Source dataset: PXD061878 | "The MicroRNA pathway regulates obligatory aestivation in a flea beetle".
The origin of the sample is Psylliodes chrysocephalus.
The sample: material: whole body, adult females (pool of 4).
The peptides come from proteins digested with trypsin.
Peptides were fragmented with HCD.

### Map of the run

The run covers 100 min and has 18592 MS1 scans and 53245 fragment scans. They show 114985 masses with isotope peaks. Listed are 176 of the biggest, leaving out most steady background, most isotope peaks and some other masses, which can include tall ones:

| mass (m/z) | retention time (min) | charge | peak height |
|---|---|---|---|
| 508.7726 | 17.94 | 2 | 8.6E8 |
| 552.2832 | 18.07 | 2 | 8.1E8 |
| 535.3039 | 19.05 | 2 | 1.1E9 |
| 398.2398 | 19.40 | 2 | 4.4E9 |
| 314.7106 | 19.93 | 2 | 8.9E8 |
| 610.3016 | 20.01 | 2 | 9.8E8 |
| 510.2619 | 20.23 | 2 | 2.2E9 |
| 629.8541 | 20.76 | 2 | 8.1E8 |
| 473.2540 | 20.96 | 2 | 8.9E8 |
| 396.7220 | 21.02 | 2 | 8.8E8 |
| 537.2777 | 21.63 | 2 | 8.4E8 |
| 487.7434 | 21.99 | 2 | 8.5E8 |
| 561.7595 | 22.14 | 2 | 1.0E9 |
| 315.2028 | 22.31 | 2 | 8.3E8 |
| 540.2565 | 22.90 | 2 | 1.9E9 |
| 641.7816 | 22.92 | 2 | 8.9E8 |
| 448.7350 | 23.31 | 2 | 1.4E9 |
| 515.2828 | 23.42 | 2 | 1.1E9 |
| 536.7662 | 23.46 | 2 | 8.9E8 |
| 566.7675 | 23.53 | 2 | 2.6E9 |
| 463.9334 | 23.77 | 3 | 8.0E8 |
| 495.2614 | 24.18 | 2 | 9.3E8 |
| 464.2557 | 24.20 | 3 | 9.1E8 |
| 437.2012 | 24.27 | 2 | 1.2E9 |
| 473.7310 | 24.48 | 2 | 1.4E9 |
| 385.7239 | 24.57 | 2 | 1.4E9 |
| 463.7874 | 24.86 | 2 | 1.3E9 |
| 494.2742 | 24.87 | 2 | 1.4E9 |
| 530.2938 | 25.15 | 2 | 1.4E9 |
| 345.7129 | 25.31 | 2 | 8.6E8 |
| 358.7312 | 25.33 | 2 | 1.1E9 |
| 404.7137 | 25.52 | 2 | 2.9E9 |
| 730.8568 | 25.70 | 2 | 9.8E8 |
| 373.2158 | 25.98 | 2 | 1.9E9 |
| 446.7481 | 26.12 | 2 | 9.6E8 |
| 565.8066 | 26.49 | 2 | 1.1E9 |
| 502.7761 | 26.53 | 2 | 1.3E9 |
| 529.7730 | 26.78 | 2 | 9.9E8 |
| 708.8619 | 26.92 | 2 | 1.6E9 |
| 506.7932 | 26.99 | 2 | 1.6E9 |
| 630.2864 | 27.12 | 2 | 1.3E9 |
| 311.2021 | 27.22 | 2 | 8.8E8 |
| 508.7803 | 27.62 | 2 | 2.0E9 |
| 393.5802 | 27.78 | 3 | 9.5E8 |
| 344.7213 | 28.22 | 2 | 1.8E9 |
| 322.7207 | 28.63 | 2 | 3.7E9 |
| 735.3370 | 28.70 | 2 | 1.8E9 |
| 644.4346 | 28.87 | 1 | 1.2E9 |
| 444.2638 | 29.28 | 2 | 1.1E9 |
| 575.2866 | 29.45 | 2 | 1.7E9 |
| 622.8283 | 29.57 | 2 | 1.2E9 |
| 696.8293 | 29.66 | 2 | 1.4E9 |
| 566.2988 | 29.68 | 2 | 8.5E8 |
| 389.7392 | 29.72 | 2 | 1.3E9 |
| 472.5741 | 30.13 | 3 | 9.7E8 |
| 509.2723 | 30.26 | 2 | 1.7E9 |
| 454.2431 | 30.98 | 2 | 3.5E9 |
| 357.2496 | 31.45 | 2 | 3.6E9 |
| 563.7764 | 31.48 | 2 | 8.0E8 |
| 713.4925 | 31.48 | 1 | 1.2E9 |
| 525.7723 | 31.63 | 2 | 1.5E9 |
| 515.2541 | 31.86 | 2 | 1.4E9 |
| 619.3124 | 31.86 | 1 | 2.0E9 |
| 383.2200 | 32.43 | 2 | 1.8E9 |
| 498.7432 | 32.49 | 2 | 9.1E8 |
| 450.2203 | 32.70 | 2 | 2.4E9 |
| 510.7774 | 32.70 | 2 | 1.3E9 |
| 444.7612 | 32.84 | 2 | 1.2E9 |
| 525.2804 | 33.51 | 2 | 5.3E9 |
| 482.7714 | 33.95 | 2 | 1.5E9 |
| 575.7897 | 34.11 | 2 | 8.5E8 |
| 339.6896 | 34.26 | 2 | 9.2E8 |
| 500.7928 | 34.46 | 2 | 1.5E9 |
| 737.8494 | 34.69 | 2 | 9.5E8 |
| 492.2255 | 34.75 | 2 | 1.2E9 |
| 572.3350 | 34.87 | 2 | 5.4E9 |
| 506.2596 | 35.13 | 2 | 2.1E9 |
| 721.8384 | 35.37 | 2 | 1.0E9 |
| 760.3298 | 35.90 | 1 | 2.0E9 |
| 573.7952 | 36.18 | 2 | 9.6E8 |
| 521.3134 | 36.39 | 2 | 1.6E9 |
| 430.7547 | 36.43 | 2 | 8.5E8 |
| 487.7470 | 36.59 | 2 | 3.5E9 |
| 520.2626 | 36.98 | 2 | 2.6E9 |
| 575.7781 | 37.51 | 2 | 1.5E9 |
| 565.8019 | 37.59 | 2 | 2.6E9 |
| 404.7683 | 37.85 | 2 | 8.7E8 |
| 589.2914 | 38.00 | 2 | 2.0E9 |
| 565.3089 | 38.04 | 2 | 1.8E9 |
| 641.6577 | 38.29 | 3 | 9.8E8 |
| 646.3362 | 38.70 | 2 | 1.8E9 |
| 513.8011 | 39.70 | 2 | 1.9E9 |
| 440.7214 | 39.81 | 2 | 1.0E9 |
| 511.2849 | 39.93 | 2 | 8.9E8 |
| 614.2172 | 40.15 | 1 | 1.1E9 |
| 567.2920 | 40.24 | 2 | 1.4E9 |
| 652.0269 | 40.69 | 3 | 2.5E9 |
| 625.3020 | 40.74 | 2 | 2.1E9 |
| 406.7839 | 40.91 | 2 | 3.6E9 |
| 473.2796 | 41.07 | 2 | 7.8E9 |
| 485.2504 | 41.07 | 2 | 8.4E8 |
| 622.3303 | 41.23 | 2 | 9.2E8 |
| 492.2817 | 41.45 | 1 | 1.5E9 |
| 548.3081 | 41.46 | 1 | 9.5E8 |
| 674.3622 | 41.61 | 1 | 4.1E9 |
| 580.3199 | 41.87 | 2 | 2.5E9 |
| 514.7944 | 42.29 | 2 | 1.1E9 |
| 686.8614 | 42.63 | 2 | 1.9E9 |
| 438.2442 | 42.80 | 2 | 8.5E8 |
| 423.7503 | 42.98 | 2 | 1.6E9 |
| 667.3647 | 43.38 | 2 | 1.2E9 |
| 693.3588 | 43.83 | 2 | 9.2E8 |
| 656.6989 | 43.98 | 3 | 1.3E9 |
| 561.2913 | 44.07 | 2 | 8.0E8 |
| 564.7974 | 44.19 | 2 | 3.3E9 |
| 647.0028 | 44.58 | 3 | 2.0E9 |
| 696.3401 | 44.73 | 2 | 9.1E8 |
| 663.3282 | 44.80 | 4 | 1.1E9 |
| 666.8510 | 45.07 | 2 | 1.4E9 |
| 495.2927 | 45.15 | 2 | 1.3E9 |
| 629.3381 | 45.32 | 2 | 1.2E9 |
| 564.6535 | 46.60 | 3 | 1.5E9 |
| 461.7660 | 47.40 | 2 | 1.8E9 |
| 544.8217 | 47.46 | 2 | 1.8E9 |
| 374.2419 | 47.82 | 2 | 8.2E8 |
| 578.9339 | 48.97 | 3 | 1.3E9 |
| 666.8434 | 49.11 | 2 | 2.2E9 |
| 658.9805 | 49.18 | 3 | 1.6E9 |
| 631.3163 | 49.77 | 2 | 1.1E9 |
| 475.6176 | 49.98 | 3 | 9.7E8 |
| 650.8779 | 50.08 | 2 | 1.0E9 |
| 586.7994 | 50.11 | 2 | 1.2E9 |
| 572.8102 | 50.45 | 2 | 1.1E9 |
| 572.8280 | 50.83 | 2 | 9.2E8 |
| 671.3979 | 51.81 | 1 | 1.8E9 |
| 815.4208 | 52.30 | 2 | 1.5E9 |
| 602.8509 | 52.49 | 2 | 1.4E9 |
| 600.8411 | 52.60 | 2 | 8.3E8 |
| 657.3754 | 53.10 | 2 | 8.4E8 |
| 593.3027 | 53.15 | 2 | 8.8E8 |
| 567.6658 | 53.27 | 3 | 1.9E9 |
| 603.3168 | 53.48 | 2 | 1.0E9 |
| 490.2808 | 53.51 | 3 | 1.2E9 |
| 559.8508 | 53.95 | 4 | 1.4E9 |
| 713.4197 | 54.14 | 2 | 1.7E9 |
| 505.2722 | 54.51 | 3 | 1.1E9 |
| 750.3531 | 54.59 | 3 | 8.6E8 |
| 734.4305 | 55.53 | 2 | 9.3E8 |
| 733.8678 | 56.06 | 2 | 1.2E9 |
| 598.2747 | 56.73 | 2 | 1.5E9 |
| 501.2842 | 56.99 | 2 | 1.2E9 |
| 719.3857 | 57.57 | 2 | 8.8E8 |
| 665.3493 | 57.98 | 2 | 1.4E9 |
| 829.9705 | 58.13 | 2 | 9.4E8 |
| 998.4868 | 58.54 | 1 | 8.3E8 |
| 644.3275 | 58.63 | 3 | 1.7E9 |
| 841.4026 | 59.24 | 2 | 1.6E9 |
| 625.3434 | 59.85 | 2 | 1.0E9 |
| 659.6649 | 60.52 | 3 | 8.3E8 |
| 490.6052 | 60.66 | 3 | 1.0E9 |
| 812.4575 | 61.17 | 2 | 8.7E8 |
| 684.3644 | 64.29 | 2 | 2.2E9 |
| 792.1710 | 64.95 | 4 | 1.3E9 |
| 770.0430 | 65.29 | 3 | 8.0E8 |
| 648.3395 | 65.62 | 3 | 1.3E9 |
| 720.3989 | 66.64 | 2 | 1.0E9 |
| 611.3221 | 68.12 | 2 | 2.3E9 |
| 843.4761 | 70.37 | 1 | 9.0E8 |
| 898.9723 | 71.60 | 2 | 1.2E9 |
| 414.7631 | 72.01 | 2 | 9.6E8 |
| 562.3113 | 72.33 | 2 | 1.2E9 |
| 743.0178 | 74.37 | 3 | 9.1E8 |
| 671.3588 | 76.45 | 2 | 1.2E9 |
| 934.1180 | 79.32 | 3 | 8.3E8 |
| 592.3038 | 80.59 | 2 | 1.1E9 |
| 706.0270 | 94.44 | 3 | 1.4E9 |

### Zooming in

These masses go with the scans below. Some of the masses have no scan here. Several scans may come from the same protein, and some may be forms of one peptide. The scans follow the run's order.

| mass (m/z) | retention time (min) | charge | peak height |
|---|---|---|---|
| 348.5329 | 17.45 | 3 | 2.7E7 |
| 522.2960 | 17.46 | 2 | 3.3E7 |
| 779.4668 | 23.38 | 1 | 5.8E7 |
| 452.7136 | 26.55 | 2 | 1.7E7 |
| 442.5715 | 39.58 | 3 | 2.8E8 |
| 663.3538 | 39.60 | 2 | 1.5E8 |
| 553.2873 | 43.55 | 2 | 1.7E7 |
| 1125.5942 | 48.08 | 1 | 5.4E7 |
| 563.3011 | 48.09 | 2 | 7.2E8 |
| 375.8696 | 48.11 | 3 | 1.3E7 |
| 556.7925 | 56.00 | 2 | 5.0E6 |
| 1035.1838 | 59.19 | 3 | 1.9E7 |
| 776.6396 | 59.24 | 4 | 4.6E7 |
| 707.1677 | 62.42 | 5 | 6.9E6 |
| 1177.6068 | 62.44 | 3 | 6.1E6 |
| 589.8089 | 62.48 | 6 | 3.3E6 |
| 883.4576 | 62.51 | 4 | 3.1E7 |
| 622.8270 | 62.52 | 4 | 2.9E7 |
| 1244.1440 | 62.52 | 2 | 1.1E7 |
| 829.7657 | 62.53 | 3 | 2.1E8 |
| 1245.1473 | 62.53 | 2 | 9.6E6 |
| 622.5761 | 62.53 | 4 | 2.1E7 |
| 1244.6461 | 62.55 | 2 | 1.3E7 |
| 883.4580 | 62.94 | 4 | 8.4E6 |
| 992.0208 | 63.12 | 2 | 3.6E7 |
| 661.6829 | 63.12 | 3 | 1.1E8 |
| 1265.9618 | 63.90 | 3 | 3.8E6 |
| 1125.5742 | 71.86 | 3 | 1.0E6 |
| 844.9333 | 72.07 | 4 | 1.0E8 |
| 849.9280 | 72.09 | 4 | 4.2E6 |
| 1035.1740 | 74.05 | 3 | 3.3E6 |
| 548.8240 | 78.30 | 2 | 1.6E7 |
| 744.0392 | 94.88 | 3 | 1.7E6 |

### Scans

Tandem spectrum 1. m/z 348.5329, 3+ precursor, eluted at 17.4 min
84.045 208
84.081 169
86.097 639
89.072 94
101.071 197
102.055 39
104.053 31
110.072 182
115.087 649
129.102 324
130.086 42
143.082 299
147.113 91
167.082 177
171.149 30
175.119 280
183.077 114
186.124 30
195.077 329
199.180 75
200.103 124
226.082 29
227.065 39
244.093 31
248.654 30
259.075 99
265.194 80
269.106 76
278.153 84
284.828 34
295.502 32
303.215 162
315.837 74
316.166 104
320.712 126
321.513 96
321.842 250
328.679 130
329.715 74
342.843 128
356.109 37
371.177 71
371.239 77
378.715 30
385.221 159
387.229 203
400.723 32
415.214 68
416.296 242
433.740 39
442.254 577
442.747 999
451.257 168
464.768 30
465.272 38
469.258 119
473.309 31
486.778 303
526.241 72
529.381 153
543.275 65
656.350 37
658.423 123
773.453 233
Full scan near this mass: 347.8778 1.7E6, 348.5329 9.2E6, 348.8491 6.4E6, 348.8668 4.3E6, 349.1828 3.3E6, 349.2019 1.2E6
Top hit: AAQDELLKR
ID confidence: confident
Source protein: Fructose-bisphosphate aldolase (PSYICH_LOCUS3347, A0A9P0G8W3)
Annotation:
- 442.75: y7-NH3++
- 115.09: a2+
- 86.10: immonium L/I
- 442.25: y7-H2O++
- 486.78: y8++
- 143.08: b2+
- 175.12: y1+
- 416.30: y3+
- 773.45: y6+
- 84.05: immonium E-H2O
- 387.23: y6++
- 101.07: immonium Q
- 84.08: immonium K-NH3
- 451.26: y7++
- 303.22: y2+
- 529.38: y4+
- 320.71: y5-H2O++
- 200.10: internal-AQ
- 658.42: y5+
- 265.19: y4++
- 329.72: y5++
- 102.06: immonium E
- 244.09: internal-QD
- 378.72: y6-NH3++

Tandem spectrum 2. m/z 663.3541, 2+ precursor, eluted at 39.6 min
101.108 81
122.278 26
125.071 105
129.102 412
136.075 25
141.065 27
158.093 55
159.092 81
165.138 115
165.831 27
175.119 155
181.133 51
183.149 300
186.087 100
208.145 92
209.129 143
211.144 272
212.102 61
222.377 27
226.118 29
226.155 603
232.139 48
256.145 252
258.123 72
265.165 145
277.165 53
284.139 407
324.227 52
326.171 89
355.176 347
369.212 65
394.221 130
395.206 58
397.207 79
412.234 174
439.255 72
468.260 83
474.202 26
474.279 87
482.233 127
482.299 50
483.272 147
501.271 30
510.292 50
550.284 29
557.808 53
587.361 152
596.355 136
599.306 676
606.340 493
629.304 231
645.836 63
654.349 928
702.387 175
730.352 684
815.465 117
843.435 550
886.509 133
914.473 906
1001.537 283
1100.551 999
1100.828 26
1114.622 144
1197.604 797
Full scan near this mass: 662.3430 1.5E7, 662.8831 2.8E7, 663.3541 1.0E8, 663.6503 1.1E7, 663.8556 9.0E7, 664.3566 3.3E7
Top hit: KPWALTFSYGR
ID confidence: confident
Source protein: Fructose-bisphosphate aldolase (PSYICH_LOCUS3347, A0A9P0G8W3)
Annotation:
- 1100.55: y9+
- 654.35: prec-H2O++
- 914.47: y8+
- 1197.60: y10+
- 730.35: y6+
- 599.31: y10++
- 226.16: b2+
- 843.44: y7+
- 284.14: internal-PW
- 355.18: internal-PWA
- 256.15: internal-PW-CO
- 629.30: y5+
- 412.23: b3+
- 175.12: y1+
- 483.27: b4+
- 209.13: b2-NH3+
- 596.36: b5+
- 394.22: b3-H2O+
- 482.23: y4+
- 208.15: b2-H2O+
- 468.26: internal-PWAL
- 101.11: a1+
- 159.09: immonium W
- 258.12: internal-WA
- 395.21: y3+
- 158.09: y1-NH3+
- 232.14: y2+
- 136.08: immonium Y

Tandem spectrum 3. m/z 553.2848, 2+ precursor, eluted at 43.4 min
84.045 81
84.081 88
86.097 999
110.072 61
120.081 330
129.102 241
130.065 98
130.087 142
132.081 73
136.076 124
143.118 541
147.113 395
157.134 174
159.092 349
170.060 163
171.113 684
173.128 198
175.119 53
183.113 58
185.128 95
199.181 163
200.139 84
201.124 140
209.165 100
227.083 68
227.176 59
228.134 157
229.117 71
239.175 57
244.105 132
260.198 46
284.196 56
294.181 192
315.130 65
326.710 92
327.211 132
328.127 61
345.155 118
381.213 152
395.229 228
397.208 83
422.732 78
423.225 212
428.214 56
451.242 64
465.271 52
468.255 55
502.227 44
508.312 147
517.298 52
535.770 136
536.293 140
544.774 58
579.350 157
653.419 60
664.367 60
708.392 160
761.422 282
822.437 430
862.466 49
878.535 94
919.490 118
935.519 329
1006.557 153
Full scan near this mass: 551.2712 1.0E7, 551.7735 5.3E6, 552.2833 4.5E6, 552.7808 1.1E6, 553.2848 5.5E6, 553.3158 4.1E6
Top hit: WGTPFEQLK
ID confidence: fairly confident
Source protein: mitogen-activated protein kinase kinase (PSYICH_LOCUS13696, A0A9P0GH98)
Annotation:
- 86.10: immonium L/I
- 147.11: y1+
- 159.09: immonium W
- 120.08: immonium F
- 761.42: y6+
- 129.10: y1-H2O+
- 423.23: y7-NH3++
- 381.21: y6++
- 130.09: y1-NH3+
- 244.11: b2+
- 919.49: y8+
- 345.16: b3+
- 84.08: immonium K-NH3
- 84.05: immonium E-H2O
- 422.73: y7-H2O++
- 451.24: y8-H2O++
- 664.37: y5+
- 544.77: prec-NH3++
- 517.30: y4+
- 862.47: y7+
- 260.20: y2+
- 502.23: internal-PFEQ
Apparently also in the isolation window: VALNEALTFK/2 at m/z 553.32, with b2+ 171.11, b3+ 284.20, y2+ 294.18, y3+ 395.23, y4+ 508.31, y5+ 579.35, y6+ 708.39, y7+ 822.44, y8+ 935.52, y9+ 1006.56

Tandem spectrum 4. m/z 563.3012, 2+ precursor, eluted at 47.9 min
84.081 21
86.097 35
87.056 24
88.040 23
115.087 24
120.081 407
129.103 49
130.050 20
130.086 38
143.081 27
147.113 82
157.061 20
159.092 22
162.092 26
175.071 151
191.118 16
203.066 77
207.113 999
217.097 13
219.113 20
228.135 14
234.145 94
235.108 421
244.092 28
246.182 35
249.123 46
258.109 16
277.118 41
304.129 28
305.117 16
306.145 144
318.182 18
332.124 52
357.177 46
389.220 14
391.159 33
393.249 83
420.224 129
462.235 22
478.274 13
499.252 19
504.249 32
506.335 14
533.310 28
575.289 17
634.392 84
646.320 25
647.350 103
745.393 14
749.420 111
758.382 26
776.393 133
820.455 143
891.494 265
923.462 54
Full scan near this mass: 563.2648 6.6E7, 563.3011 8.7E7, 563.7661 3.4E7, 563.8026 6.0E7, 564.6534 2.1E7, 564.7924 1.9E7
Top hit: SFAADAGLFVK
ID confidence: confident
Source protein: Fructose-bisphosphate aldolase (PSYICH_LOCUS3347, A0A9P0G8W3)
Annotation:
- 207.11: a2+
- 235.11: b2+
- 120.08: immonium F
- 891.49: y9+
- 306.15: b3+
- 820.46: y8+
- 749.42: y7+
- 634.39: y6+
- 393.25: y3+
- 147.11: y1+
- 129.10: y1-H2O+
- 357.18: internal-DAGL
- 130.09: y1-NH3+
- 246.18: y2+
- 86.10: immonium L/I
- 244.09: internal-DAG
- 143.08: internal-AA
- 115.09: internal-AA-CO
- 88.04: immonium D
- 84.08: immonium K-NH3
- 219.11: internal-FA
- 318.18: internal-GLF
- 191.12: internal-FA-CO
- 258.11: internal-AAD
- 506.34: y4+
- 389.22: internal-AGLF
- 217.10: b2-H2O+
Apparently also in the isolation window: DSFENIWSK/2 at m/z 563.26, with b2+ 203.07, y2+ 234.15, y3+ 420.22, y4+ 533.31, y5+ 647.35, y6+ 776.39, y7+ 923.46

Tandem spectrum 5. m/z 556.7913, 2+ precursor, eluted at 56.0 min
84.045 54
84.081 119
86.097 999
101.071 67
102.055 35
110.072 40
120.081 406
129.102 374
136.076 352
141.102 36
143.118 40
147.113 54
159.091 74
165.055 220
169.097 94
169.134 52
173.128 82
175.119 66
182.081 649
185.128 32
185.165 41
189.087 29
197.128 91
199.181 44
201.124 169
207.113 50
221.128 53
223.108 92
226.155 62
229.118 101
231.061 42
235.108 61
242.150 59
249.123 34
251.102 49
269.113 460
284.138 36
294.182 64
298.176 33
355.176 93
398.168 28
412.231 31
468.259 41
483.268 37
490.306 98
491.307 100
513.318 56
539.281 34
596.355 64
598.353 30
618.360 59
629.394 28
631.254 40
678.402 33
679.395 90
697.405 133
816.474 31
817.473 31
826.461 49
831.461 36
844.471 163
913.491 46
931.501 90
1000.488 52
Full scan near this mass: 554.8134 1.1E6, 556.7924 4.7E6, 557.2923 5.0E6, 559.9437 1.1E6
Compared with scan 2, the neutral mass is about 213.13 Da lighter. Shared peaks include scan 2's b2+, b3+, b4+ and b5+. Moved by the same mass: scan 2's y3+ to 182.08 (y1+ here), y4+ to 269.11 (y2+ here).
Top hit: KPWALTFSY
ID confidence: confident
Source protein: Fructose-bisphosphate aldolase (PSYICH_LOCUS3347, A0A9P0G8W3)
Annotation:
- 86.10: immonium L/I
- 182.08: y1+
- 269.11: y2+
- 120.08: immonium F
- 136.08: immonium Y
- 844.47: b7+
- 697.41: b6+
- 84.08: immonium K-NH3
- 355.18: internal-PWA
- 679.40: b6-H2O+
- 931.50: b8+
- 159.09: immonium W
- 596.36: b5+
- 226.16: b2+
- 235.11: internal-FS
- 221.13: internal-TF-CO
- 207.11: internal-FS-CO
- 251.10: y2-H2O+
- 826.46: b7-H2O+
- 913.49: b8-H2O+
- 468.26: internal-PWAL
- 483.27: b4+
- 284.14: internal-PW
- 249.12: internal-TF
- 185.13: internal-AL
- 817.47: a7+ isotope
- 816.47: a7+
- 412.23: b3+
- 398.17: y3-H2O+

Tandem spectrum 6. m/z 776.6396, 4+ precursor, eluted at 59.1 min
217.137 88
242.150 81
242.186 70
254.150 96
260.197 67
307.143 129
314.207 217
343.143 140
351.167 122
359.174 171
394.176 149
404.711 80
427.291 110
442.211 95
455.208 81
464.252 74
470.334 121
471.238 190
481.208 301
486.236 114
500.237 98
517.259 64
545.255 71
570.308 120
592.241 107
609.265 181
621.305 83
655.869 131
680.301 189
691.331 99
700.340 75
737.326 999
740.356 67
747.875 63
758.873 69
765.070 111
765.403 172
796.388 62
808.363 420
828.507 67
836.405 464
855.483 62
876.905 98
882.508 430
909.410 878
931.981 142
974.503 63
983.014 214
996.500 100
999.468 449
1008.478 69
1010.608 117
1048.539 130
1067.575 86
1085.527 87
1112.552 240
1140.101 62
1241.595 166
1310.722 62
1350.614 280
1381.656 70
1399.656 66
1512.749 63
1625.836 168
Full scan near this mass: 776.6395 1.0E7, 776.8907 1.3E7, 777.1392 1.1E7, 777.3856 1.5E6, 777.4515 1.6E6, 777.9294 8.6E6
Top hit: ALWDHNVYLEGTLLKPNMVTAGAQSSC(+57.02)K
ID confidence: confident
Source protein: Fructose-bisphosphate aldolase (PSYICH_LOCUS3347, A0A9P0G8W3)
Annotation:
- 909.41: y9+
- 836.41: b7+
- 999.47: b8+
- 808.36: y8+
- 481.21: y4+
- 1350.61: y13+
- 1112.55: b9+
- 983.01: b17++
- 471.24: internal-KPNM
- 680.30: y6+
- 609.27: y5+
- 1625.84: b14+
- 1241.60: b10+
- 394.18: y3+
- 931.98: y18++
- 343.14: internal-PNM
- 1048.54: b18++
- 307.14: y2+
- 486.24: b4+
- 592.24: y5-NH3+
- 996.50: y19++
- 691.33: b12-H2O++
- 500.24: b8++
- 442.21: internal-PNMV
- 621.31: b10++
- 455.21: y9++
- 700.34: b12++
- 242.19: internal-LK
- 1381.66: b12-H2O+
- 1008.48: y10+
- 1399.66: b12+
- 974.50: b17-NH3++
- 1512.75: b13+
- 747.88: b13-H2O++

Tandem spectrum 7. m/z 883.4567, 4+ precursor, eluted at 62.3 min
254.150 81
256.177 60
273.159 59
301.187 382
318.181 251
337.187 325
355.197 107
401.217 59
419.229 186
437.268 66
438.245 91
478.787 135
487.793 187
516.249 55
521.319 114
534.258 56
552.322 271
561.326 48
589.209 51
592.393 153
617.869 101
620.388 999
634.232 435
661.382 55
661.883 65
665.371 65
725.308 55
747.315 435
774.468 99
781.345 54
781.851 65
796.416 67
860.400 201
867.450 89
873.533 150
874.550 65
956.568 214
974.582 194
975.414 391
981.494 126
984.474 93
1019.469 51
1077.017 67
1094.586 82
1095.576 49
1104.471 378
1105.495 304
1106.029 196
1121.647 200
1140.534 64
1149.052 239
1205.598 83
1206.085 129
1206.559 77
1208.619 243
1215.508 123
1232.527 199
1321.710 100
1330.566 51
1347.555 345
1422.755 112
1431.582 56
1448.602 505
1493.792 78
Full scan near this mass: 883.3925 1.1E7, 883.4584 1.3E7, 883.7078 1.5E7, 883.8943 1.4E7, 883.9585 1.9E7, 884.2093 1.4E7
Top hit: RVPPAVPGVTFLSGGQSEEEATINLNAMNLHPGK
ID confidence: confident
Source protein: Fructose-bisphosphate aldolase (PSYICH_LOCUS3347, A0A9P0G8W3)
Annotation:
- 620.39: b6+
- 301.19: y3+
- 552.32: b11-H2O++
- 1208.62: y11+
- 1149.05: y22++
- 956.57: b10-H2O+
- 1121.65: b11+
- 974.58: b10+
- 487.79: b10++
- 592.39: a6+
- 873.53: b9+
- 478.79: b10-H2O++
- 981.49: y9+
- 521.32: b5+
- 1422.76: y13+
- 355.20: internal-PGVT
- 617.87: b12++
- 1321.71: y12+
- 774.47: b8+
- 984.47: y18++
- 438.25: y4+
- 867.45: y8+
- 1205.60: y23++
- 1094.59: y10+
- 254.15: internal-VPG
- 1493.79: y14+
- 1077.02: y20++
- 796.42: y7+
- 437.27: b9++
- 661.88: b13++ isotope
- 665.37: y6+
- 1140.53: y22-NH3++
- 256.18: b2+
- 661.38: b13++
- 561.33: b11++

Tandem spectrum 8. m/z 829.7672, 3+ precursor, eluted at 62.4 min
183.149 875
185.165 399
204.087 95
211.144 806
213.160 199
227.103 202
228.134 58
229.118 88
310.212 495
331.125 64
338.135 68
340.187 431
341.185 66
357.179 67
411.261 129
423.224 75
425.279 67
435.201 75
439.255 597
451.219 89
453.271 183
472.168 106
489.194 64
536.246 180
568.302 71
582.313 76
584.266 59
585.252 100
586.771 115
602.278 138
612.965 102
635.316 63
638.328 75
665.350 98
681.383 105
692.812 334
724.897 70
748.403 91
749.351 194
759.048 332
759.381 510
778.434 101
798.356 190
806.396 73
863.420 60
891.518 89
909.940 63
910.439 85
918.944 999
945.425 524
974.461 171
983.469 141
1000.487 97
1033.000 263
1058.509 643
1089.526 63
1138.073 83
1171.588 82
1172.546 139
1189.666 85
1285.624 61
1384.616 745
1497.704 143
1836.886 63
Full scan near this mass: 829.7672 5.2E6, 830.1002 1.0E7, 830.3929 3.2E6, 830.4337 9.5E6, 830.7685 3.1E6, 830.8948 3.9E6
Top hit: IVPIVEPEILPDGDHDLVTC(+57.02)QK
ID confidence: confident
Source protein: Fructose-bisphosphate aldolase (PSYICH_LOCUS3347, A0A9P0G8W3)
Annotation:
- 918.94: y16++
- 183.15: internal-PI-CO
- 211.14: internal-PI
- 1384.62: y12+
- 439.26: internal-PIVE
- 759.38: y20+++ isotope
- 310.21: b3+
- 340.19: internal-PEI
- 185.17: a2+
- 692.81: y12++
- 759.05: y20+++
- 1033.00: y18++
- 227.10: internal-EP
- 213.16: b2+
- 749.35: y13++
- 453.27: internal-PEIL
- 536.25: y4+
- 974.46: y17-H2O++
- 1497.70: y13+
- 983.47: y17++
- 1172.55: y10+
- 586.77: y10++
- 665.35: internal-PIVEPE
- 1000.49: y8+
- 748.40: y6+
- 229.12: internal-VE
- 910.44: y16-NH3++
- 1138.07: y20++
- 435.20: y3+
- 909.94: y16-H2O++
- 1836.89: y16+
- 635.32: y5+
- 863.42: y7+

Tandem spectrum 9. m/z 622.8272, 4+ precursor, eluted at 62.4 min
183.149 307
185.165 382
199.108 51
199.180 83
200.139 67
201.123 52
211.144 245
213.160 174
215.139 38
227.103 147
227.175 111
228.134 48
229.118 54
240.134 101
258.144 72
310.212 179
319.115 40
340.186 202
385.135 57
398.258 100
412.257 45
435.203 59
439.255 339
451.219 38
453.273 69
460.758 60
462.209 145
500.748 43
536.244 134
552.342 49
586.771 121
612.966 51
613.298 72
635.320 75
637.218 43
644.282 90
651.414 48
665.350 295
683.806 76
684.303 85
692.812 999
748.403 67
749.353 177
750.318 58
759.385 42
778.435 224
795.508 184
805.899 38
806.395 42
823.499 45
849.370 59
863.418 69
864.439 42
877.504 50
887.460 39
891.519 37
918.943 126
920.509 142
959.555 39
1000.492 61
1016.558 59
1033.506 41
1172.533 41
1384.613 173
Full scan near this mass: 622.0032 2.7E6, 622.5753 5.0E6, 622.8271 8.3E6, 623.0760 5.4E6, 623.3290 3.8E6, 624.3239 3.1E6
Top hit: IVPIVEPEILPDGDHDLVTC(+57.02)QK picked at isotope +1
ID confidence: confident
Source protein: Fructose-bisphosphate aldolase (PSYICH_LOCUS3347, A0A9P0G8W3)
Annotation:
- 692.81: y12++
- 185.17: a2+
- 439.26: internal-PIVE
- 183.15: internal-PI-CO
- 665.35: internal-PIVEPE
- 211.14: internal-PI
- 340.19: internal-PEI
- 310.21: b3+
- 749.35: y13++
- 213.16: b2+
- 1384.61: y12+
- 227.10: internal-EP
- 462.21: y12+++
- 536.24: y4+
- 918.94: y16++
- 586.77: y10++
- 227.18: internal-IL
- 644.28: y11++
- 684.30: y12-NH3++
- 199.18: internal-IL-CO
- 683.81: y12-H2O++
- 635.32: y5+
- 258.14: y2-NH3+
- 613.30: y16+++ isotope
- 863.42: y7+
- 453.27: internal-PEIL
- 748.40: y6+
- 1000.49: y8+
- 435.20: y3+
- 385.14: internal-PDGD
- 229.12: internal-VE
- 201.12: internal-VT
- 199.11: internal-EP-CO
- 612.97: y16+++
- 877.50: b8+
- 651.41: b6+
- 500.75: y8++
- 637.22: internal-PDGDHD
- 806.40: y14++ isotope
- 1172.53: y10+
- 805.90: y14++

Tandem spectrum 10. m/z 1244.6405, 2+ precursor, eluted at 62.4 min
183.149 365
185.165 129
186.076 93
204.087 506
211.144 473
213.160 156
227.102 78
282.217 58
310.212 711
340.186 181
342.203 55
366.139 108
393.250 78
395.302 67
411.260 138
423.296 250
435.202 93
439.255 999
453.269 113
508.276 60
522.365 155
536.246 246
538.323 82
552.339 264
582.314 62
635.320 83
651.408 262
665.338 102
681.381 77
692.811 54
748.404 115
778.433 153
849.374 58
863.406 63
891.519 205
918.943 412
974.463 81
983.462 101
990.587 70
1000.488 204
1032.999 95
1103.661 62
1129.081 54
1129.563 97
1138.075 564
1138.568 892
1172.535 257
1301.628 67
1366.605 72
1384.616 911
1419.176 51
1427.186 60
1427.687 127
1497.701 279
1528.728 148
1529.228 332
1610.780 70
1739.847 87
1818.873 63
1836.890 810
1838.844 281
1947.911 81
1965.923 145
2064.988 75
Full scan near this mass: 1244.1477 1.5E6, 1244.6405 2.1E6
Top hit: IVPIVEPEILPDGDHDLVTC(+57.02)QK picked at isotope +1
ID confidence: confident
Source protein: Fructose-bisphosphate aldolase (PSYICH_LOCUS3347, A0A9P0G8W3)
Annotation:
- 439.26: internal-PIVE
- 1384.62: y12+
- 1138.57: y20++ isotope
- 1836.89: y16+
- 310.21: b3+
- 1138.08: y20++
- 211.14: internal-PI
- 918.94: y16++
- 183.15: internal-PI-CO
- 1497.70: y13+
- 651.41: b6+
- 1172.54: y10+
- 423.30: b4+
- 536.25: y4+
- 1000.49: y8+
- 340.19: internal-PEI
- 213.16: b2+
- 522.37: b5+
- 1965.92: y17+
- 185.17: a2+
- 748.40: y6+
- 453.27: internal-PEIL
- 983.46: y17++
- 1129.56: y20-NH3++
- 1033.00: y18++
- 435.20: y3+
- 635.32: y5+
- 974.46: y17-H2O++
- 1947.91: y17-H2O+
- 227.10: internal-EP
- 2064.99: y18+
- 1366.61: y12-H2O+
- 990.59: b9+
- 1610.78: y14+
- 395.30: a4+
- 1818.87: y16-H2O+
- 1103.66: b10+
- 282.22: a3+
- 342.20: internal-IVE
- 692.81: y12++

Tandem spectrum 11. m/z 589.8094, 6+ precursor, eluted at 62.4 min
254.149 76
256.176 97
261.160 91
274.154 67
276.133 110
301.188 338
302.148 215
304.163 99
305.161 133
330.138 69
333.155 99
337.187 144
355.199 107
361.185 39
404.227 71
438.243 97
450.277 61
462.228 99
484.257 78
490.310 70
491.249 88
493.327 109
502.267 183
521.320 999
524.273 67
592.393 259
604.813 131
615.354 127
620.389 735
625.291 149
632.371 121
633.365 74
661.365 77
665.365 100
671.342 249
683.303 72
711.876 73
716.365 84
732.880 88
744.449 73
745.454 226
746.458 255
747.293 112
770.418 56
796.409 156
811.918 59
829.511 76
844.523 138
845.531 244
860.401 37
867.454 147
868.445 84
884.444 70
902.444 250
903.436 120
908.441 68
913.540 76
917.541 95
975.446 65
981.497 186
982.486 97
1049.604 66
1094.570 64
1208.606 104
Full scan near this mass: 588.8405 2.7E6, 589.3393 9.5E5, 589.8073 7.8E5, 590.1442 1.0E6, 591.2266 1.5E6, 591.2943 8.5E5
Top hit: RVPPAVPGVTFLSGGQSEEEATINLNAMNLHPGK picked at isotope +3
ID confidence: fairly confident
Source protein: Fructose-bisphosphate aldolase (PSYICH_LOCUS3347, A0A9P0G8W3)
Annotation:
- 521.32: b5+
- 620.39: b6+
- 301.19: y3+
- 592.39: a6+
- 981.50: y9+
- 502.27: internal-PGVTF
- 796.41: y7+
- 867.45: y8+
- 604.81: y11++
- 355.20: internal-PGVT
- 1208.61: y11+
- 665.37: y6+
- 256.18: b2+
- 438.24: y4+
- 261.16: b5++
- 491.25: y9++
- 661.37: y12++
- 254.15: internal-VPG
- 711.88: y13++
- 330.14: internal-SGGQ
- 1094.57: y10+
- 450.28: b4+
- 811.92: y15++

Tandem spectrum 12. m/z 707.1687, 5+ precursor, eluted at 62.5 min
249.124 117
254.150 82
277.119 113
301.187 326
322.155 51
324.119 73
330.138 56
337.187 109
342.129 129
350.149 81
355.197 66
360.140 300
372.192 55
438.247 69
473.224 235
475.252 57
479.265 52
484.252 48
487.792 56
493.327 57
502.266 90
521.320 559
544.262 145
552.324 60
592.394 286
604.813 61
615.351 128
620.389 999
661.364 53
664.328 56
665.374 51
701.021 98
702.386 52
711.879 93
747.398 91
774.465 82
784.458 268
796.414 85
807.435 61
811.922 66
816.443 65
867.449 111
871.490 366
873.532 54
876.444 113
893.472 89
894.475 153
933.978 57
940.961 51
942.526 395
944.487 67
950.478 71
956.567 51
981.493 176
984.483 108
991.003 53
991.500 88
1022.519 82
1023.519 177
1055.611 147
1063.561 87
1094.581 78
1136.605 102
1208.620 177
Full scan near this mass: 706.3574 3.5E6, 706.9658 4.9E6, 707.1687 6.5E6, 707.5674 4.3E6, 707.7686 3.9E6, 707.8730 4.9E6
Top hit: RVPPAVPGVTFLSGGQSEEEATINLNAMNLHPGK picked at isotope +1
ID confidence: confident
Source protein: Fructose-bisphosphate aldolase (PSYICH_LOCUS3347, A0A9P0G8W3)
Annotation:
- 620.39: b6+
- 521.32: b5+
- 301.19: y3+
- 592.39: a6+
- 1208.62: y11+
- 981.49: y9+
- 615.35: internal-PGVTFL
- 249.12: internal-TF
- 876.44: y16++
- 867.45: y8+
- 984.48: y18++
- 711.88: y13++
- 747.40: y14++
- 502.27: internal-PGVTF
- 796.41: y7+
- 254.15: internal-VPG
- 774.47: b8+
- 1094.58: y10+
- 438.25: y4+
- 355.20: internal-PGVT
- 811.92: y15++
- 604.81: y11++
- 552.32: b11-H2O++
- 493.33: a5+
- 487.79: b10++
- 873.53: b9+
- 661.36: y12++
- 956.57: b10-H2O+
- 665.37: y6+
- 940.96: y17++

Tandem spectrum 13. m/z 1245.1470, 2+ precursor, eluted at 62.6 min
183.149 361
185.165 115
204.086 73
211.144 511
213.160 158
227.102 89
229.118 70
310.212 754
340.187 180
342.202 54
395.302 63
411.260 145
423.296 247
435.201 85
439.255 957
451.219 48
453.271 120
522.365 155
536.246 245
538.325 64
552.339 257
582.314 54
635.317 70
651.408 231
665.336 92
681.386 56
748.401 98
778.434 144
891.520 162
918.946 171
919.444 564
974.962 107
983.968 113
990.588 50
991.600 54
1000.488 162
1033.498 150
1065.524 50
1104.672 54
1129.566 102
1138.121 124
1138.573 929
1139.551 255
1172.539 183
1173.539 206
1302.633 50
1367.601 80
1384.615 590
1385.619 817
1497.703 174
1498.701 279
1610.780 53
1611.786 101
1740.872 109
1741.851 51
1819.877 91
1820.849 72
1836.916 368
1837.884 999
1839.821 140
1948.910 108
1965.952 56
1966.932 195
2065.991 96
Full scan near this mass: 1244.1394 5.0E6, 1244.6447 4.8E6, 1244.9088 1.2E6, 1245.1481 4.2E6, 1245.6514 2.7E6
Top hit: IVPIVEPEILPDGDHDLVTC(+57.02)QK picked at isotope +2
ID confidence: confident
Source protein: Fructose-bisphosphate aldolase (PSYICH_LOCUS3347, A0A9P0G8W3)
Annotation:
- 439.26: internal-PIVE
- 1385.62: y12+ isotope
- 310.21: b3+
- 1384.62: y12+
- 919.44: y16++ isotope
- 1498.70: y13+ isotope
- 423.30: b4+
- 536.25: y4+
- 651.41: b6+
- 1173.54: y10+ isotope
- 1172.54: y10+
- 340.19: internal-PEI
- 1497.70: y13+
- 918.95: y16++
- 1000.49: y8+
- 213.16: b2+
- 522.37: b5+
- 453.27: internal-PEIL
- 185.17: a2+
- 1948.91: y17-NH3+
- 974.96: y17-NH3++
- 1129.57: y20-NH3++
- 1611.79: y14+ isotope
- 748.40: y6+
- 435.20: y3+
- 1367.60: y12-NH3+
- 635.32: y5+
- 395.30: a4+
- 342.20: internal-IVE
- 991.60: b9+ isotope
- 1610.78: y14+
- 990.59: b9+

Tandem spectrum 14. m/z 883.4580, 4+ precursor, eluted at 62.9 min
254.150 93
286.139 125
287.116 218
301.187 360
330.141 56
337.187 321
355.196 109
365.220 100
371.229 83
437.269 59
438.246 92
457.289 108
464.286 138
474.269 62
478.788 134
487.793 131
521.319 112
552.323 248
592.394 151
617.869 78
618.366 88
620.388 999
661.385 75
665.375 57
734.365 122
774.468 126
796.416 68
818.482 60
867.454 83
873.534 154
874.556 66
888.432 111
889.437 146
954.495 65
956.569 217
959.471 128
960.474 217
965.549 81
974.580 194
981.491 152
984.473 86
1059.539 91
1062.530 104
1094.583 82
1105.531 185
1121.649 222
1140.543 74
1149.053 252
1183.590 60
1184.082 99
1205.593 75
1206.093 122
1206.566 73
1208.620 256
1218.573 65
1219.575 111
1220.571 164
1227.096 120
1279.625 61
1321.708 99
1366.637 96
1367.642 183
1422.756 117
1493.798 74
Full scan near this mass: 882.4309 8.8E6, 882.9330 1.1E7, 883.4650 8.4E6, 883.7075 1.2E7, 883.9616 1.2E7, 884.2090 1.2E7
The same precursor as scan 7. Shared peaks include that scan's y10+, y11+, y12+, y13+, y14+, y18++, y22++ and y23++.
Top hit: RVPPAVPGVTFLSGGQSEEEATINLNAMNLHPGK
ID confidence: confident
Source protein: Fructose-bisphosphate aldolase (PSYICH_LOCUS3347, A0A9P0G8W3)
Annotation:
- 620.39: b6+
- 301.19: y3+
- 1208.62: y11+
- 1149.05: y22++
- 552.32: b11-H2O++
- 1121.65: b11+
- 956.57: b10-H2O+
- 974.58: b10+
- 1105.53: y21++
- 873.53: b9+
- 981.49: y9+
- 592.39: a6+
- 478.79: b10-H2O++
- 487.79: b10++
- 774.47: b8+
- 1206.09: y23++ isotope
- 1422.76: y13+
- 521.32: b5+
- 355.20: internal-PGVT
- 365.22: internal-VPPA
- 1321.71: y12+
- 254.15: internal-VPG
- 438.25: y4+
- 618.37: b12++ isotope
- 984.47: y18++
- 867.45: y8+
- 1094.58: y10+
- 617.87: b12++
- 1205.59: y23++
- 661.39: b13++
- 1493.80: y14+
- 1140.54: y22-NH3++
- 796.42: y7+
- 437.27: b9++
- 665.38: y6+
- 330.14: internal-SGGQ
Apparently also in the isolation window: LDGIFC(+57.02)VAGGWAGGNAAK/2 at m/z 882.43, with b3+ 286.14, y10+ 888.43, y11+ 959.47, y13+ 1218.57

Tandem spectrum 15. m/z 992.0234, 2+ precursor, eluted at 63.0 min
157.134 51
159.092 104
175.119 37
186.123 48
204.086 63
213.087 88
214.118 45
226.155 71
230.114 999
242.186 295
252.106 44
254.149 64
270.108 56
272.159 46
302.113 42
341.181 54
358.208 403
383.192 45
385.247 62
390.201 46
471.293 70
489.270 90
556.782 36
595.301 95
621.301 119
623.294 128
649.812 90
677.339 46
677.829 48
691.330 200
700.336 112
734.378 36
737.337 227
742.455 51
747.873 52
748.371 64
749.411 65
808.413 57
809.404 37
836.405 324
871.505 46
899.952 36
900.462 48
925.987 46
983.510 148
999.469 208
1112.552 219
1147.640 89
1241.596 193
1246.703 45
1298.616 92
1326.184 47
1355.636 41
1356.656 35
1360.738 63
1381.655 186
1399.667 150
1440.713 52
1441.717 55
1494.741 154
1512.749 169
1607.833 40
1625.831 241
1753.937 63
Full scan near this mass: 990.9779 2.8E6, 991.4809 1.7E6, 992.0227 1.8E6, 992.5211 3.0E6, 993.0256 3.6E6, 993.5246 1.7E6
Compared with scan 6, this peptide measures about 1120.50 Da lighter. Shared peaks include that scan's b8+, b9+, b10+, b10++, b12+, b12++, b13+ and b14+. Moved by the same mass: scan 6's y13+ to 230.11 (y2+ here).
Top hit: ALWDHNVYLEGTLLKPN
ID confidence: confident
Source protein: Fructose-bisphosphate aldolase (PSYICH_LOCUS3347, A0A9P0G8W3)
Annotation:
- 230.11: y2+
- 358.21: y3+
- 836.41: b7+
- 242.19: internal-LK
- 1625.83: b14+
- 737.34: b6+
- 1112.55: b9+
- 999.47: b8+
- 691.33: b12-H2O++
- 1241.60: b10+
- 1381.66: b12-H2O+
- 1512.75: b13+
- 1494.74: b13-H2O+
- 1399.67: b12+
- 983.51: prec-NH3++
- 623.29: b5+
- 621.30: b10++
- 700.34: b12++
- 159.09: immonium W
- 595.30: a5+
- 1298.62: b11+
- 649.81: b11++
- 1147.64: y10+
- 213.09: y2-NH3+
- 226.16: internal-KP
- 471.29: y4+
- 749.41: y13++
- 254.15: internal-GTL-H2O
- 748.37: b13-NH3++
- 1753.94: b15+
- 1360.74: y12+
- 385.25: internal-GTLL
- 808.41: a7+
- 341.18: y3-NH3+
- 747.87: b13-H2O++
- 157.13: a2+
- 900.46: y15++ isotope
- 186.12: internal-NV-CO
- 925.99: b16++
- 272.16: internal-GTL
- 1246.70: y11+
- 214.12: internal-NV
- 302.11: internal-WD
- 1607.83: b14-H2O+
- 556.78: b9++
- 899.95: y15++

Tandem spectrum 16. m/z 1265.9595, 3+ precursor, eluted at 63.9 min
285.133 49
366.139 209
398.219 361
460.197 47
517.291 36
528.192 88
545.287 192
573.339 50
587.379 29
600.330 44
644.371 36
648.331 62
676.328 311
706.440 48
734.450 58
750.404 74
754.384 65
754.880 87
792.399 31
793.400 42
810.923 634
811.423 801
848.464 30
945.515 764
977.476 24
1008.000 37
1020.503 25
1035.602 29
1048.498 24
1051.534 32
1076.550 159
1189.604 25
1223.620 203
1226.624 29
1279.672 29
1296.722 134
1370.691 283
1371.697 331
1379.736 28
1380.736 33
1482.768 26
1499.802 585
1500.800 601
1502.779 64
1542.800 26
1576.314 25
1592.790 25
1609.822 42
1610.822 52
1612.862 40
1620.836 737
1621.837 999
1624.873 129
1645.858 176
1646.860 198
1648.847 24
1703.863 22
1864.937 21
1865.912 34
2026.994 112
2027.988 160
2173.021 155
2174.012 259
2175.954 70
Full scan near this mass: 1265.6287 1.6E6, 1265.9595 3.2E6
Top hit: no confident match

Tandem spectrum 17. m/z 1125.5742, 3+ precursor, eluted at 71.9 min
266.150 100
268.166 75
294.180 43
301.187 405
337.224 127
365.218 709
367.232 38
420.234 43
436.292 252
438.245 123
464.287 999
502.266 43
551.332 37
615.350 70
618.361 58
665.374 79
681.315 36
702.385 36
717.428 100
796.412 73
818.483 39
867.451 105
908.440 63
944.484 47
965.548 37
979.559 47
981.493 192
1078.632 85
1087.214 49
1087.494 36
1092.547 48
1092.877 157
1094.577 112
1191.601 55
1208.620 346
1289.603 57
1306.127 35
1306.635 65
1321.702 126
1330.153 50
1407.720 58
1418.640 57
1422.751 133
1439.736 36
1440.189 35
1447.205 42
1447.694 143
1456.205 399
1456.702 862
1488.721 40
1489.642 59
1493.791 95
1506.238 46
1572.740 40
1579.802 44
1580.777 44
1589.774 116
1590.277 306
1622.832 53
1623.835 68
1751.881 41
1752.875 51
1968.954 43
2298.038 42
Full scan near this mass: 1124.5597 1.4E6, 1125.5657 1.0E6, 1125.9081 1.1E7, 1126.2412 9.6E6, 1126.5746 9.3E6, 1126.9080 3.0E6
Against scan 7, this peptide measures about 156.10 Da lighter. The peaks in common include that scan's y7+, y8+, y9+, y10+, y11+, y12+, y13+ and y14+. Shifted by that mass: that scan's b5+ to 365.22 (b4+ here), b6+ to 464.29 (b5+ here), b8+ to 618.36 (b7+ here), b9+ to 717.43 (b8+ here), b10+ to 818.48 (b9+ here).
Top hit: VPPAVPGVTFLSGGQSEEEATINLNAMNLHPGK
ID confidence: confident
Source protein: Fructose-bisphosphate aldolase (PSYICH_LOCUS3347, A0A9P0G8W3)
Annotation:
- 464.29: b5+
- 1456.70: y28++ isotope
- 365.22: b4+
- 301.19: y3+
- 1456.21: y28++
- 1208.62: y11+
- 436.29: a5+
- 981.49: y9+
- 1092.88: y32+++ isotope
- 1447.69: y28-NH3++
- 1422.75: y13+
- 337.22: a4+
- 1321.70: y12+
- 438.25: y4+
- 1094.58: y10+
- 867.45: y8+
- 717.43: b8+
- 266.15: internal-PPA
- 1493.79: y14+
- 1078.63: b11+
- 665.37: y6+
- 268.17: internal-PAV
- 796.41: y7+
- 615.35: internal-PGVTFL
- 1623.84: b17+
- 618.36: b7+
- 1191.60: y11-NH3+
- 1622.83: y15+
- 1752.88: b18+
- 1092.55: y32+++
- 1580.78: y31-H2O++
- 420.23: y4-H2O+
- 502.27: internal-PGVTF
- 294.18: b3+
- 1447.21: y28-H2O++
- 1751.88: y16+
- 818.48: b9+
- 551.33: y5+
- 965.55: b10+

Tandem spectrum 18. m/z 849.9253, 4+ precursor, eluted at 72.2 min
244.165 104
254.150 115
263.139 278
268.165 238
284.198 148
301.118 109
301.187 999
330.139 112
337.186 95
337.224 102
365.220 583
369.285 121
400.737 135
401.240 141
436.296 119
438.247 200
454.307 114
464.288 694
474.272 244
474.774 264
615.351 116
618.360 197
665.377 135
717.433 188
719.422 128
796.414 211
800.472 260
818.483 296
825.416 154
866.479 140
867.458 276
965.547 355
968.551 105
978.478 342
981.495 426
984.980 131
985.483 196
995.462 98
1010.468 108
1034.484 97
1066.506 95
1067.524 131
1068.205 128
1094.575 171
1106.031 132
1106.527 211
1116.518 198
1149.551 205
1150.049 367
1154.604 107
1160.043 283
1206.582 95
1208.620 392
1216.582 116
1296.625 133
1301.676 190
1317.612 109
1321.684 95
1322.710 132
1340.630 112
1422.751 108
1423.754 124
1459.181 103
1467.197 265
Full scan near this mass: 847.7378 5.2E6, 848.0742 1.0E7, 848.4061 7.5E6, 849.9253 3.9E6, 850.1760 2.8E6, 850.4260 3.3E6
Relative to scan 17, this peptide measures about 21.97 Da heavier. Recurring here: scan 17's y6+, y7+, y8+, y9+, y10+, y11+, y12+ and y13+. Moved by the same mass, divided by the ion's charge: that scan's y28++ to 1467.20.
Top hit: VPPAVPGVTFLSGGQSEEEATINLNAMNLHPGK with a sodium ion in place of a proton (+21.982 Da) (unlocalised)
ID confidence: fairly confident
Source protein: Fructose-bisphosphate aldolase (PSYICH_LOCUS3347, A0A9P0G8W3)
Annotation:
- 301.19: y3+
- 464.29: b5+
- 365.22: b4+
- 981.50: y9+
- 1208.62: y11+
- 965.55: b10+
- 978.48: y28+++
- 818.48: b9+
- 1160.04: y22++
- 867.46: y8+
- 1467.20: y28++
- 800.47: b9-H2O+
- 268.17: internal-PAV
- 796.41: y7+
- 438.25: y4+
- 1116.52: y21++
- 618.36: b7+
- 717.43: b8+
- 1094.58: y10+
- 665.38: y6+
- 1067.52: y31+++
- 1423.75: y13+ isotope
- 436.30: a5+
- 615.35: internal-PGVTFL
- 1216.58: y23++
- 254.15: internal-VPG
- 1340.63: y25++
- 330.14: internal-SGGQ
- 1422.75: y13+
- 337.22: a4+
- 995.46: y18++
- 1321.68: y12+

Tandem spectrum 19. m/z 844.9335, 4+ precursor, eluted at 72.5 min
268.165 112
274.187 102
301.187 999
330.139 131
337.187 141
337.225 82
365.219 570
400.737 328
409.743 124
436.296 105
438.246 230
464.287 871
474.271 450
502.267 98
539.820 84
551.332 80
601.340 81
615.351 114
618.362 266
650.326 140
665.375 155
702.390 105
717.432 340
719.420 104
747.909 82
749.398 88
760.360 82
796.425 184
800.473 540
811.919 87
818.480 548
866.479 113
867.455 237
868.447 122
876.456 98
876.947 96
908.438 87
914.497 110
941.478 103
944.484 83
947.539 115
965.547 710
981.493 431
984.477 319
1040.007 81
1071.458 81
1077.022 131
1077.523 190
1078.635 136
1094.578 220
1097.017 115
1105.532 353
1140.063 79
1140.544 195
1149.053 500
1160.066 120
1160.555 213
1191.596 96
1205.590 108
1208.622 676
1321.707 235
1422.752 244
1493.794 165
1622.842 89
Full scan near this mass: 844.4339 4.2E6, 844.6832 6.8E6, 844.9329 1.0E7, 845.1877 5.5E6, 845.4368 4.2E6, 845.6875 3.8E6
Top hit: VPPAVPGVTFLSGGQSEEEATINLNAMNLHPGK picked at isotope +2
ID confidence: fairly confident
Competing matches: PVPAVPGVTFLSGGQSEEEATINLNAMNLHPGK picked at isotope +2 [doubtful]
Two adjacent residues could be the other way round.
Source protein: Fructose-bisphosphate aldolase (PSYICH_LOCUS3347, A0A9P0G8W3)
Annotation for the leading candidate:
- 301.19: y3+
- 464.29: b5+
- 965.55: b10+
- 1208.62: y11+
- 365.22: b4+
- 818.48: b9+
- 800.47: b9-H2O+
- 1149.05: y22++
- 981.49: y9+
- 1105.53: y21++
- 717.43: b8+
- 984.48: y18++
- 618.36: b7+
- 1422.75: y13+
- 867.46: y8+
- 1321.71: y12+
- 438.25: y4+
- 1094.58: y10+
- 1140.54: y22-NH3++
- 1077.52: y20++ isotope
- 1493.79: y14+
- 665.38: y6+
- 1078.64: b11+
- 330.14: internal-SGGQ
- 1077.02: y20++
- 1097.02: y21-NH3++
- 947.54: b10-H2O+
- 615.35: internal-PGVTFL
- 268.17: internal-PAV
- 1205.59: y23++
- 436.30: a5+
- 502.27: internal-PGVTF
- 1191.60: y11-NH3+
- 1622.84: y15+
- 811.92: y15++
- 337.23: a4+
- 1040.01: y19-NH3++
- 551.33: y5+

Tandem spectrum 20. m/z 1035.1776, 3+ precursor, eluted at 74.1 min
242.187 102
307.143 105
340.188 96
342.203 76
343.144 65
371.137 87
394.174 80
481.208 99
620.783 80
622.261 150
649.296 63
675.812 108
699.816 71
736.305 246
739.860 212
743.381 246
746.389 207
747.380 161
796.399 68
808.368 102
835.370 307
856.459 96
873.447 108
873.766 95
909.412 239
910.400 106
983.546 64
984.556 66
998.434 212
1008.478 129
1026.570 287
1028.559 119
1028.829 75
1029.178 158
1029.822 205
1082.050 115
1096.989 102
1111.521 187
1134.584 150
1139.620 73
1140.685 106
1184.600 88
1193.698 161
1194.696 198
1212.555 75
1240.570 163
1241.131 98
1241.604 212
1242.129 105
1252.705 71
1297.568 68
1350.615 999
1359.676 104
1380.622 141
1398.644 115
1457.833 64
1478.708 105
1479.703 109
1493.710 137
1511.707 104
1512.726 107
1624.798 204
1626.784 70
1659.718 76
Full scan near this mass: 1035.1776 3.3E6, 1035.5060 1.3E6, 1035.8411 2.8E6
Same neutral mass as scan 6, in a different charge state, but 15 min later. Recurring here: scan 6's b10+, y2+, y3+, y4+, y8+, y9+, y10+ and y13+.
Top hit: ALWDHNVYLEGTLLKPNMVTAGAQSSC(+57.02)K
ID confidence: fairly confident
Source protein: Fructose-bisphosphate aldolase (PSYICH_LOCUS3347, A0A9P0G8W3)
Annotation:
- 1350.62: y13+
- 909.41: y9+
- 739.86: y14++
- 1241.60: b10+
- 1029.18: prec-H2O+++
- 1134.58: y21++
- 1008.48: y10+
- 1479.70: y14+ isotope
- 675.81: y13++
- 307.14: y2+
- 1478.71: y14+
- 808.37: y8+
- 481.21: y4+
- 1241.13: y23++
- 394.17: y3+
- 796.40: y15++
- 343.14: internal-PNM

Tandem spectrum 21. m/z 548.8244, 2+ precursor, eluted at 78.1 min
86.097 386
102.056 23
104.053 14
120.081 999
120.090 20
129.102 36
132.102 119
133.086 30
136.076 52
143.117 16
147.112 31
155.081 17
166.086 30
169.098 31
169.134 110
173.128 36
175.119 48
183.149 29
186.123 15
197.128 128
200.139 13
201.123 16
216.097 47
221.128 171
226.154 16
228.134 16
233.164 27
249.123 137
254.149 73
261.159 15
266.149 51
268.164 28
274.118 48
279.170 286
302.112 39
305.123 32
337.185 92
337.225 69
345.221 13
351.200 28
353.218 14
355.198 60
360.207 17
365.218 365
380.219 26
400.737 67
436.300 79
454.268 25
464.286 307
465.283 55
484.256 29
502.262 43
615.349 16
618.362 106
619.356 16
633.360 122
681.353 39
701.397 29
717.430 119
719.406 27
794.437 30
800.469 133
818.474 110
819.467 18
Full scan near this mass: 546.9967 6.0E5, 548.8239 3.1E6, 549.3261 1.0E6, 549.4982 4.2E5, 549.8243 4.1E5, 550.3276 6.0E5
Relative to scan 17, the neutral mass is about 2278.07 Da lighter. Shared peaks include scan 17's b4+, b5+, b7+, b8+ and b9+.
Top hit: VPPAVPGVTFL
ID confidence: confident
Source protein: Fructose-bisphosphate aldolase (PSYICH_LOCUS3347, A0A9P0G8W3)
Annotation:
- 120.08: immonium F
- 86.10: immonium L/I
- 365.22: b4+
- 464.29: b5+
- 279.17: y2+
- 221.13: internal-TF-CO
- 249.12: internal-TF
- 800.47: b9-H2O+
- 197.13: b2+
- 633.36: y6+
- 132.10: y1+
- 717.43: b8+
- 818.47: b9+
- 169.13: a2+
- 618.36: b7+
- 254.15: internal-VPG
- 337.23: a4+
- 355.20: internal-PGVT
- 266.15: internal-PPA
- 502.26: internal-PGVTF
- 173.13: internal-VT-CO
- 169.10: internal-PA
- 268.16: internal-PAV
- 380.22: y3+
- 155.08: internal-PG
- 615.35: y6-H2O+
- 201.12: internal-VT
- 261.16: y2-H2O+
- 353.22: internal-VPGV

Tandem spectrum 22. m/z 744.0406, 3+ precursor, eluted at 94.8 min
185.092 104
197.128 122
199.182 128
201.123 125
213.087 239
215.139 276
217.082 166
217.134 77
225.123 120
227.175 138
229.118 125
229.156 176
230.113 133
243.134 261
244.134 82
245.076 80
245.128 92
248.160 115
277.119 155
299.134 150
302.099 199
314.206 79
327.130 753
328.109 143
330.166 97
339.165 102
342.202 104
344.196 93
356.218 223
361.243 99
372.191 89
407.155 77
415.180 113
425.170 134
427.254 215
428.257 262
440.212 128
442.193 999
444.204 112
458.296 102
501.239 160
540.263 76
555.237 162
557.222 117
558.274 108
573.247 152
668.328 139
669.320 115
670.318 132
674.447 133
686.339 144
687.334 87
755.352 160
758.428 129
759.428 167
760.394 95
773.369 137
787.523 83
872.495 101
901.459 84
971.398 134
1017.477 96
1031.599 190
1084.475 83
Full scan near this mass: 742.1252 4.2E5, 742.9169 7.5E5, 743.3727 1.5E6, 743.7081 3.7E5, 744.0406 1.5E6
Top hit: EINTDISPFVSEILDIPDNP picked at isotope +2
ID confidence: fairly confident
Source protein: mitogen-activated protein kinase kinase (PSYICH_LOCUS13696, A0A9P0GH98)
Annotation:
- 442.19: y4+
- 327.13: y3-H2O+
- 215.14: a2+
- 243.13: b2+
- 213.09: y2-NH3+
- 356.22: internal-EIL
- 217.08: internal-TD
- 555.24: b5-H2O+
- 755.35: b7-H2O+
- 573.25: b5+
- 686.34: b6+
- 328.11: y3-NH3+
- 668.33: b6-H2O+
- 227.18: internal-IL
- 773.37: b7+
- 425.17: y4-NH3+
- 230.11: y2+
- 670.32: b6-NH3+ isotope
- 199.18: internal-IL-CO
- 440.21: b4-H2O+
- 201.12: internal-IS
- 229.12: internal-DI
- 225.12: b2-H2O+
- 669.32: b6-NH3+
- 342.20: internal-ILD
- 185.09: internal-SP
- 339.17: b3-H2O+
- 330.17: internal-TDI
- 1017.48: b9+
- 344.20: internal-PFV
- 245.13: internal-PF
- 217.13: internal-PF-CO

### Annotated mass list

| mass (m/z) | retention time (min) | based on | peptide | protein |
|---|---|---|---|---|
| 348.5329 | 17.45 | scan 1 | AAQDELLKR | Fructose-bisphosphate aldolase (A0A9P0G8W3) |
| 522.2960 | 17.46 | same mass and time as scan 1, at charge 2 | AAQDELLKR | Fructose-bisphosphate aldolase (A0A9P0G8W3) |
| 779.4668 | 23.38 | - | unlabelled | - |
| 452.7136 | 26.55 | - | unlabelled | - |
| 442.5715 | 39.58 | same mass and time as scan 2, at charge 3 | KPWALTFSYGR | Fructose-bisphosphate aldolase (A0A9P0G8W3) |
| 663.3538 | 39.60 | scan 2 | KPWALTFSYGR | Fructose-bisphosphate aldolase (A0A9P0G8W3) |
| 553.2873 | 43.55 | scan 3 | WGTPFEQLK | mitogen-activated protein kinase kinase (A0A9P0GH98) |
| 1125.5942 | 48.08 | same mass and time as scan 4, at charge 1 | SFAADAGLFVK | Fructose-bisphosphate aldolase (A0A9P0G8W3) |
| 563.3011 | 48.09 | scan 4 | SFAADAGLFVK | Fructose-bisphosphate aldolase (A0A9P0G8W3) |
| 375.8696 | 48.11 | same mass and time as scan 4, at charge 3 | SFAADAGLFVK | Fructose-bisphosphate aldolase (A0A9P0G8W3) |
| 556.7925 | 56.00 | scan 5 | KPWALTFSY | Fructose-bisphosphate aldolase (A0A9P0G8W3) |
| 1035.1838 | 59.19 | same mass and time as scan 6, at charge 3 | ALWDHNVYLEGTLLKPNMVTAGAQSSC(+57.02)K | Fructose-bisphosphate aldolase (A0A9P0G8W3) |
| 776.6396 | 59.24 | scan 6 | ALWDHNVYLEGTLLKPNMVTAGAQSSC(+57.02)K | Fructose-bisphosphate aldolase (A0A9P0G8W3) |
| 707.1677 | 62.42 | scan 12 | RVPPAVPGVTFLSGGQSEEEATINLNAMNLHPGK picked at isotope +1 | Fructose-bisphosphate aldolase (A0A9P0G8W3) |
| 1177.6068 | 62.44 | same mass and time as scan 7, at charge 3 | RVPPAVPGVTFLSGGQSEEEATINLNAMNLHPGK | Fructose-bisphosphate aldolase (A0A9P0G8W3) |
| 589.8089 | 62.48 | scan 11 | RVPPAVPGVTFLSGGQSEEEATINLNAMNLHPGK picked at isotope +3 | Fructose-bisphosphate aldolase (A0A9P0G8W3) |
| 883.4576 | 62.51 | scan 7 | RVPPAVPGVTFLSGGQSEEEATINLNAMNLHPGK | Fructose-bisphosphate aldolase (A0A9P0G8W3) |
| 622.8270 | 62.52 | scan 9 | IVPIVEPEILPDGDHDLVTC(+57.02)QK picked at isotope +1 | Fructose-bisphosphate aldolase (A0A9P0G8W3) |
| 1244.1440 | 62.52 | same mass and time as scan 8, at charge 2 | IVPIVEPEILPDGDHDLVTC(+57.02)QK | Fructose-bisphosphate aldolase (A0A9P0G8W3) |
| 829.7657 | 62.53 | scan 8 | IVPIVEPEILPDGDHDLVTC(+57.02)QK | Fructose-bisphosphate aldolase (A0A9P0G8W3) |
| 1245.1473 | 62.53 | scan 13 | IVPIVEPEILPDGDHDLVTC(+57.02)QK picked at isotope +2 | Fructose-bisphosphate aldolase (A0A9P0G8W3) |
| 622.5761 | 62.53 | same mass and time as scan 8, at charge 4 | IVPIVEPEILPDGDHDLVTC(+57.02)QK | Fructose-bisphosphate aldolase (A0A9P0G8W3) |
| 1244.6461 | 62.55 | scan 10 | IVPIVEPEILPDGDHDLVTC(+57.02)QK picked at isotope +1 | Fructose-bisphosphate aldolase (A0A9P0G8W3) |
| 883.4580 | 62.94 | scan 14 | RVPPAVPGVTFLSGGQSEEEATINLNAMNLHPGK | Fructose-bisphosphate aldolase (A0A9P0G8W3) |
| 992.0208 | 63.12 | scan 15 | ALWDHNVYLEGTLLKPN | Fructose-bisphosphate aldolase (A0A9P0G8W3) |
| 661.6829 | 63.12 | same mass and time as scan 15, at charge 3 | ALWDHNVYLEGTLLKPN | Fructose-bisphosphate aldolase (A0A9P0G8W3) |
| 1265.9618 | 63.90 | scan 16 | unlabelled | - |
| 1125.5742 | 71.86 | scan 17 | VPPAVPGVTFLSGGQSEEEATINLNAMNLHPGK | Fructose-bisphosphate aldolase (A0A9P0G8W3) |
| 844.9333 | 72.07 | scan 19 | VPPAVPGVTFLSGGQSEEEATINLNAMNLHPGK picked at isotope +2 | Fructose-bisphosphate aldolase (A0A9P0G8W3) |
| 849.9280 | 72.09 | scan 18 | VPPAVPGVTFLSGGQSEEEATINLNAMNLHPGK, carrying a sodium ion in place of a proton (+21.982 Da) at an undetermined site | Fructose-bisphosphate aldolase (A0A9P0G8W3) |
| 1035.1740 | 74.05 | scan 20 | ALWDHNVYLEGTLLKPNMVTAGAQSSC(+57.02)K | Fructose-bisphosphate aldolase (A0A9P0G8W3) |
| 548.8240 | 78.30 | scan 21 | VPPAVPGVTFL | Fructose-bisphosphate aldolase (A0A9P0G8W3) |
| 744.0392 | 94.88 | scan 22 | EINTDISPFVSEILDIPDNP picked at isotope +2 | mitogen-activated protein kinase kinase (A0A9P0GH98) |

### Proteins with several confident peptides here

- Scans 1, 2, 4, 5, 6, 7, 8, 9, 10, 11, 12, 13, 14, 15, 17, 18, 19, 20 and 21: 10 peptides of Fructose-bisphosphate aldolase (PSYICH_LOCUS3347, A0A9P0G8W3). These scans cover residues 183-204, 216-243, 260-304, 323-331 and 350-360 of its 364 residues.
- Scans 3 and 22: 2 peptides of mitogen-activated protein kinase kinase (PSYICH_LOCUS13696, A0A9P0GH98). These scans cover residues 253-261 and 312-331 of its 331 residues.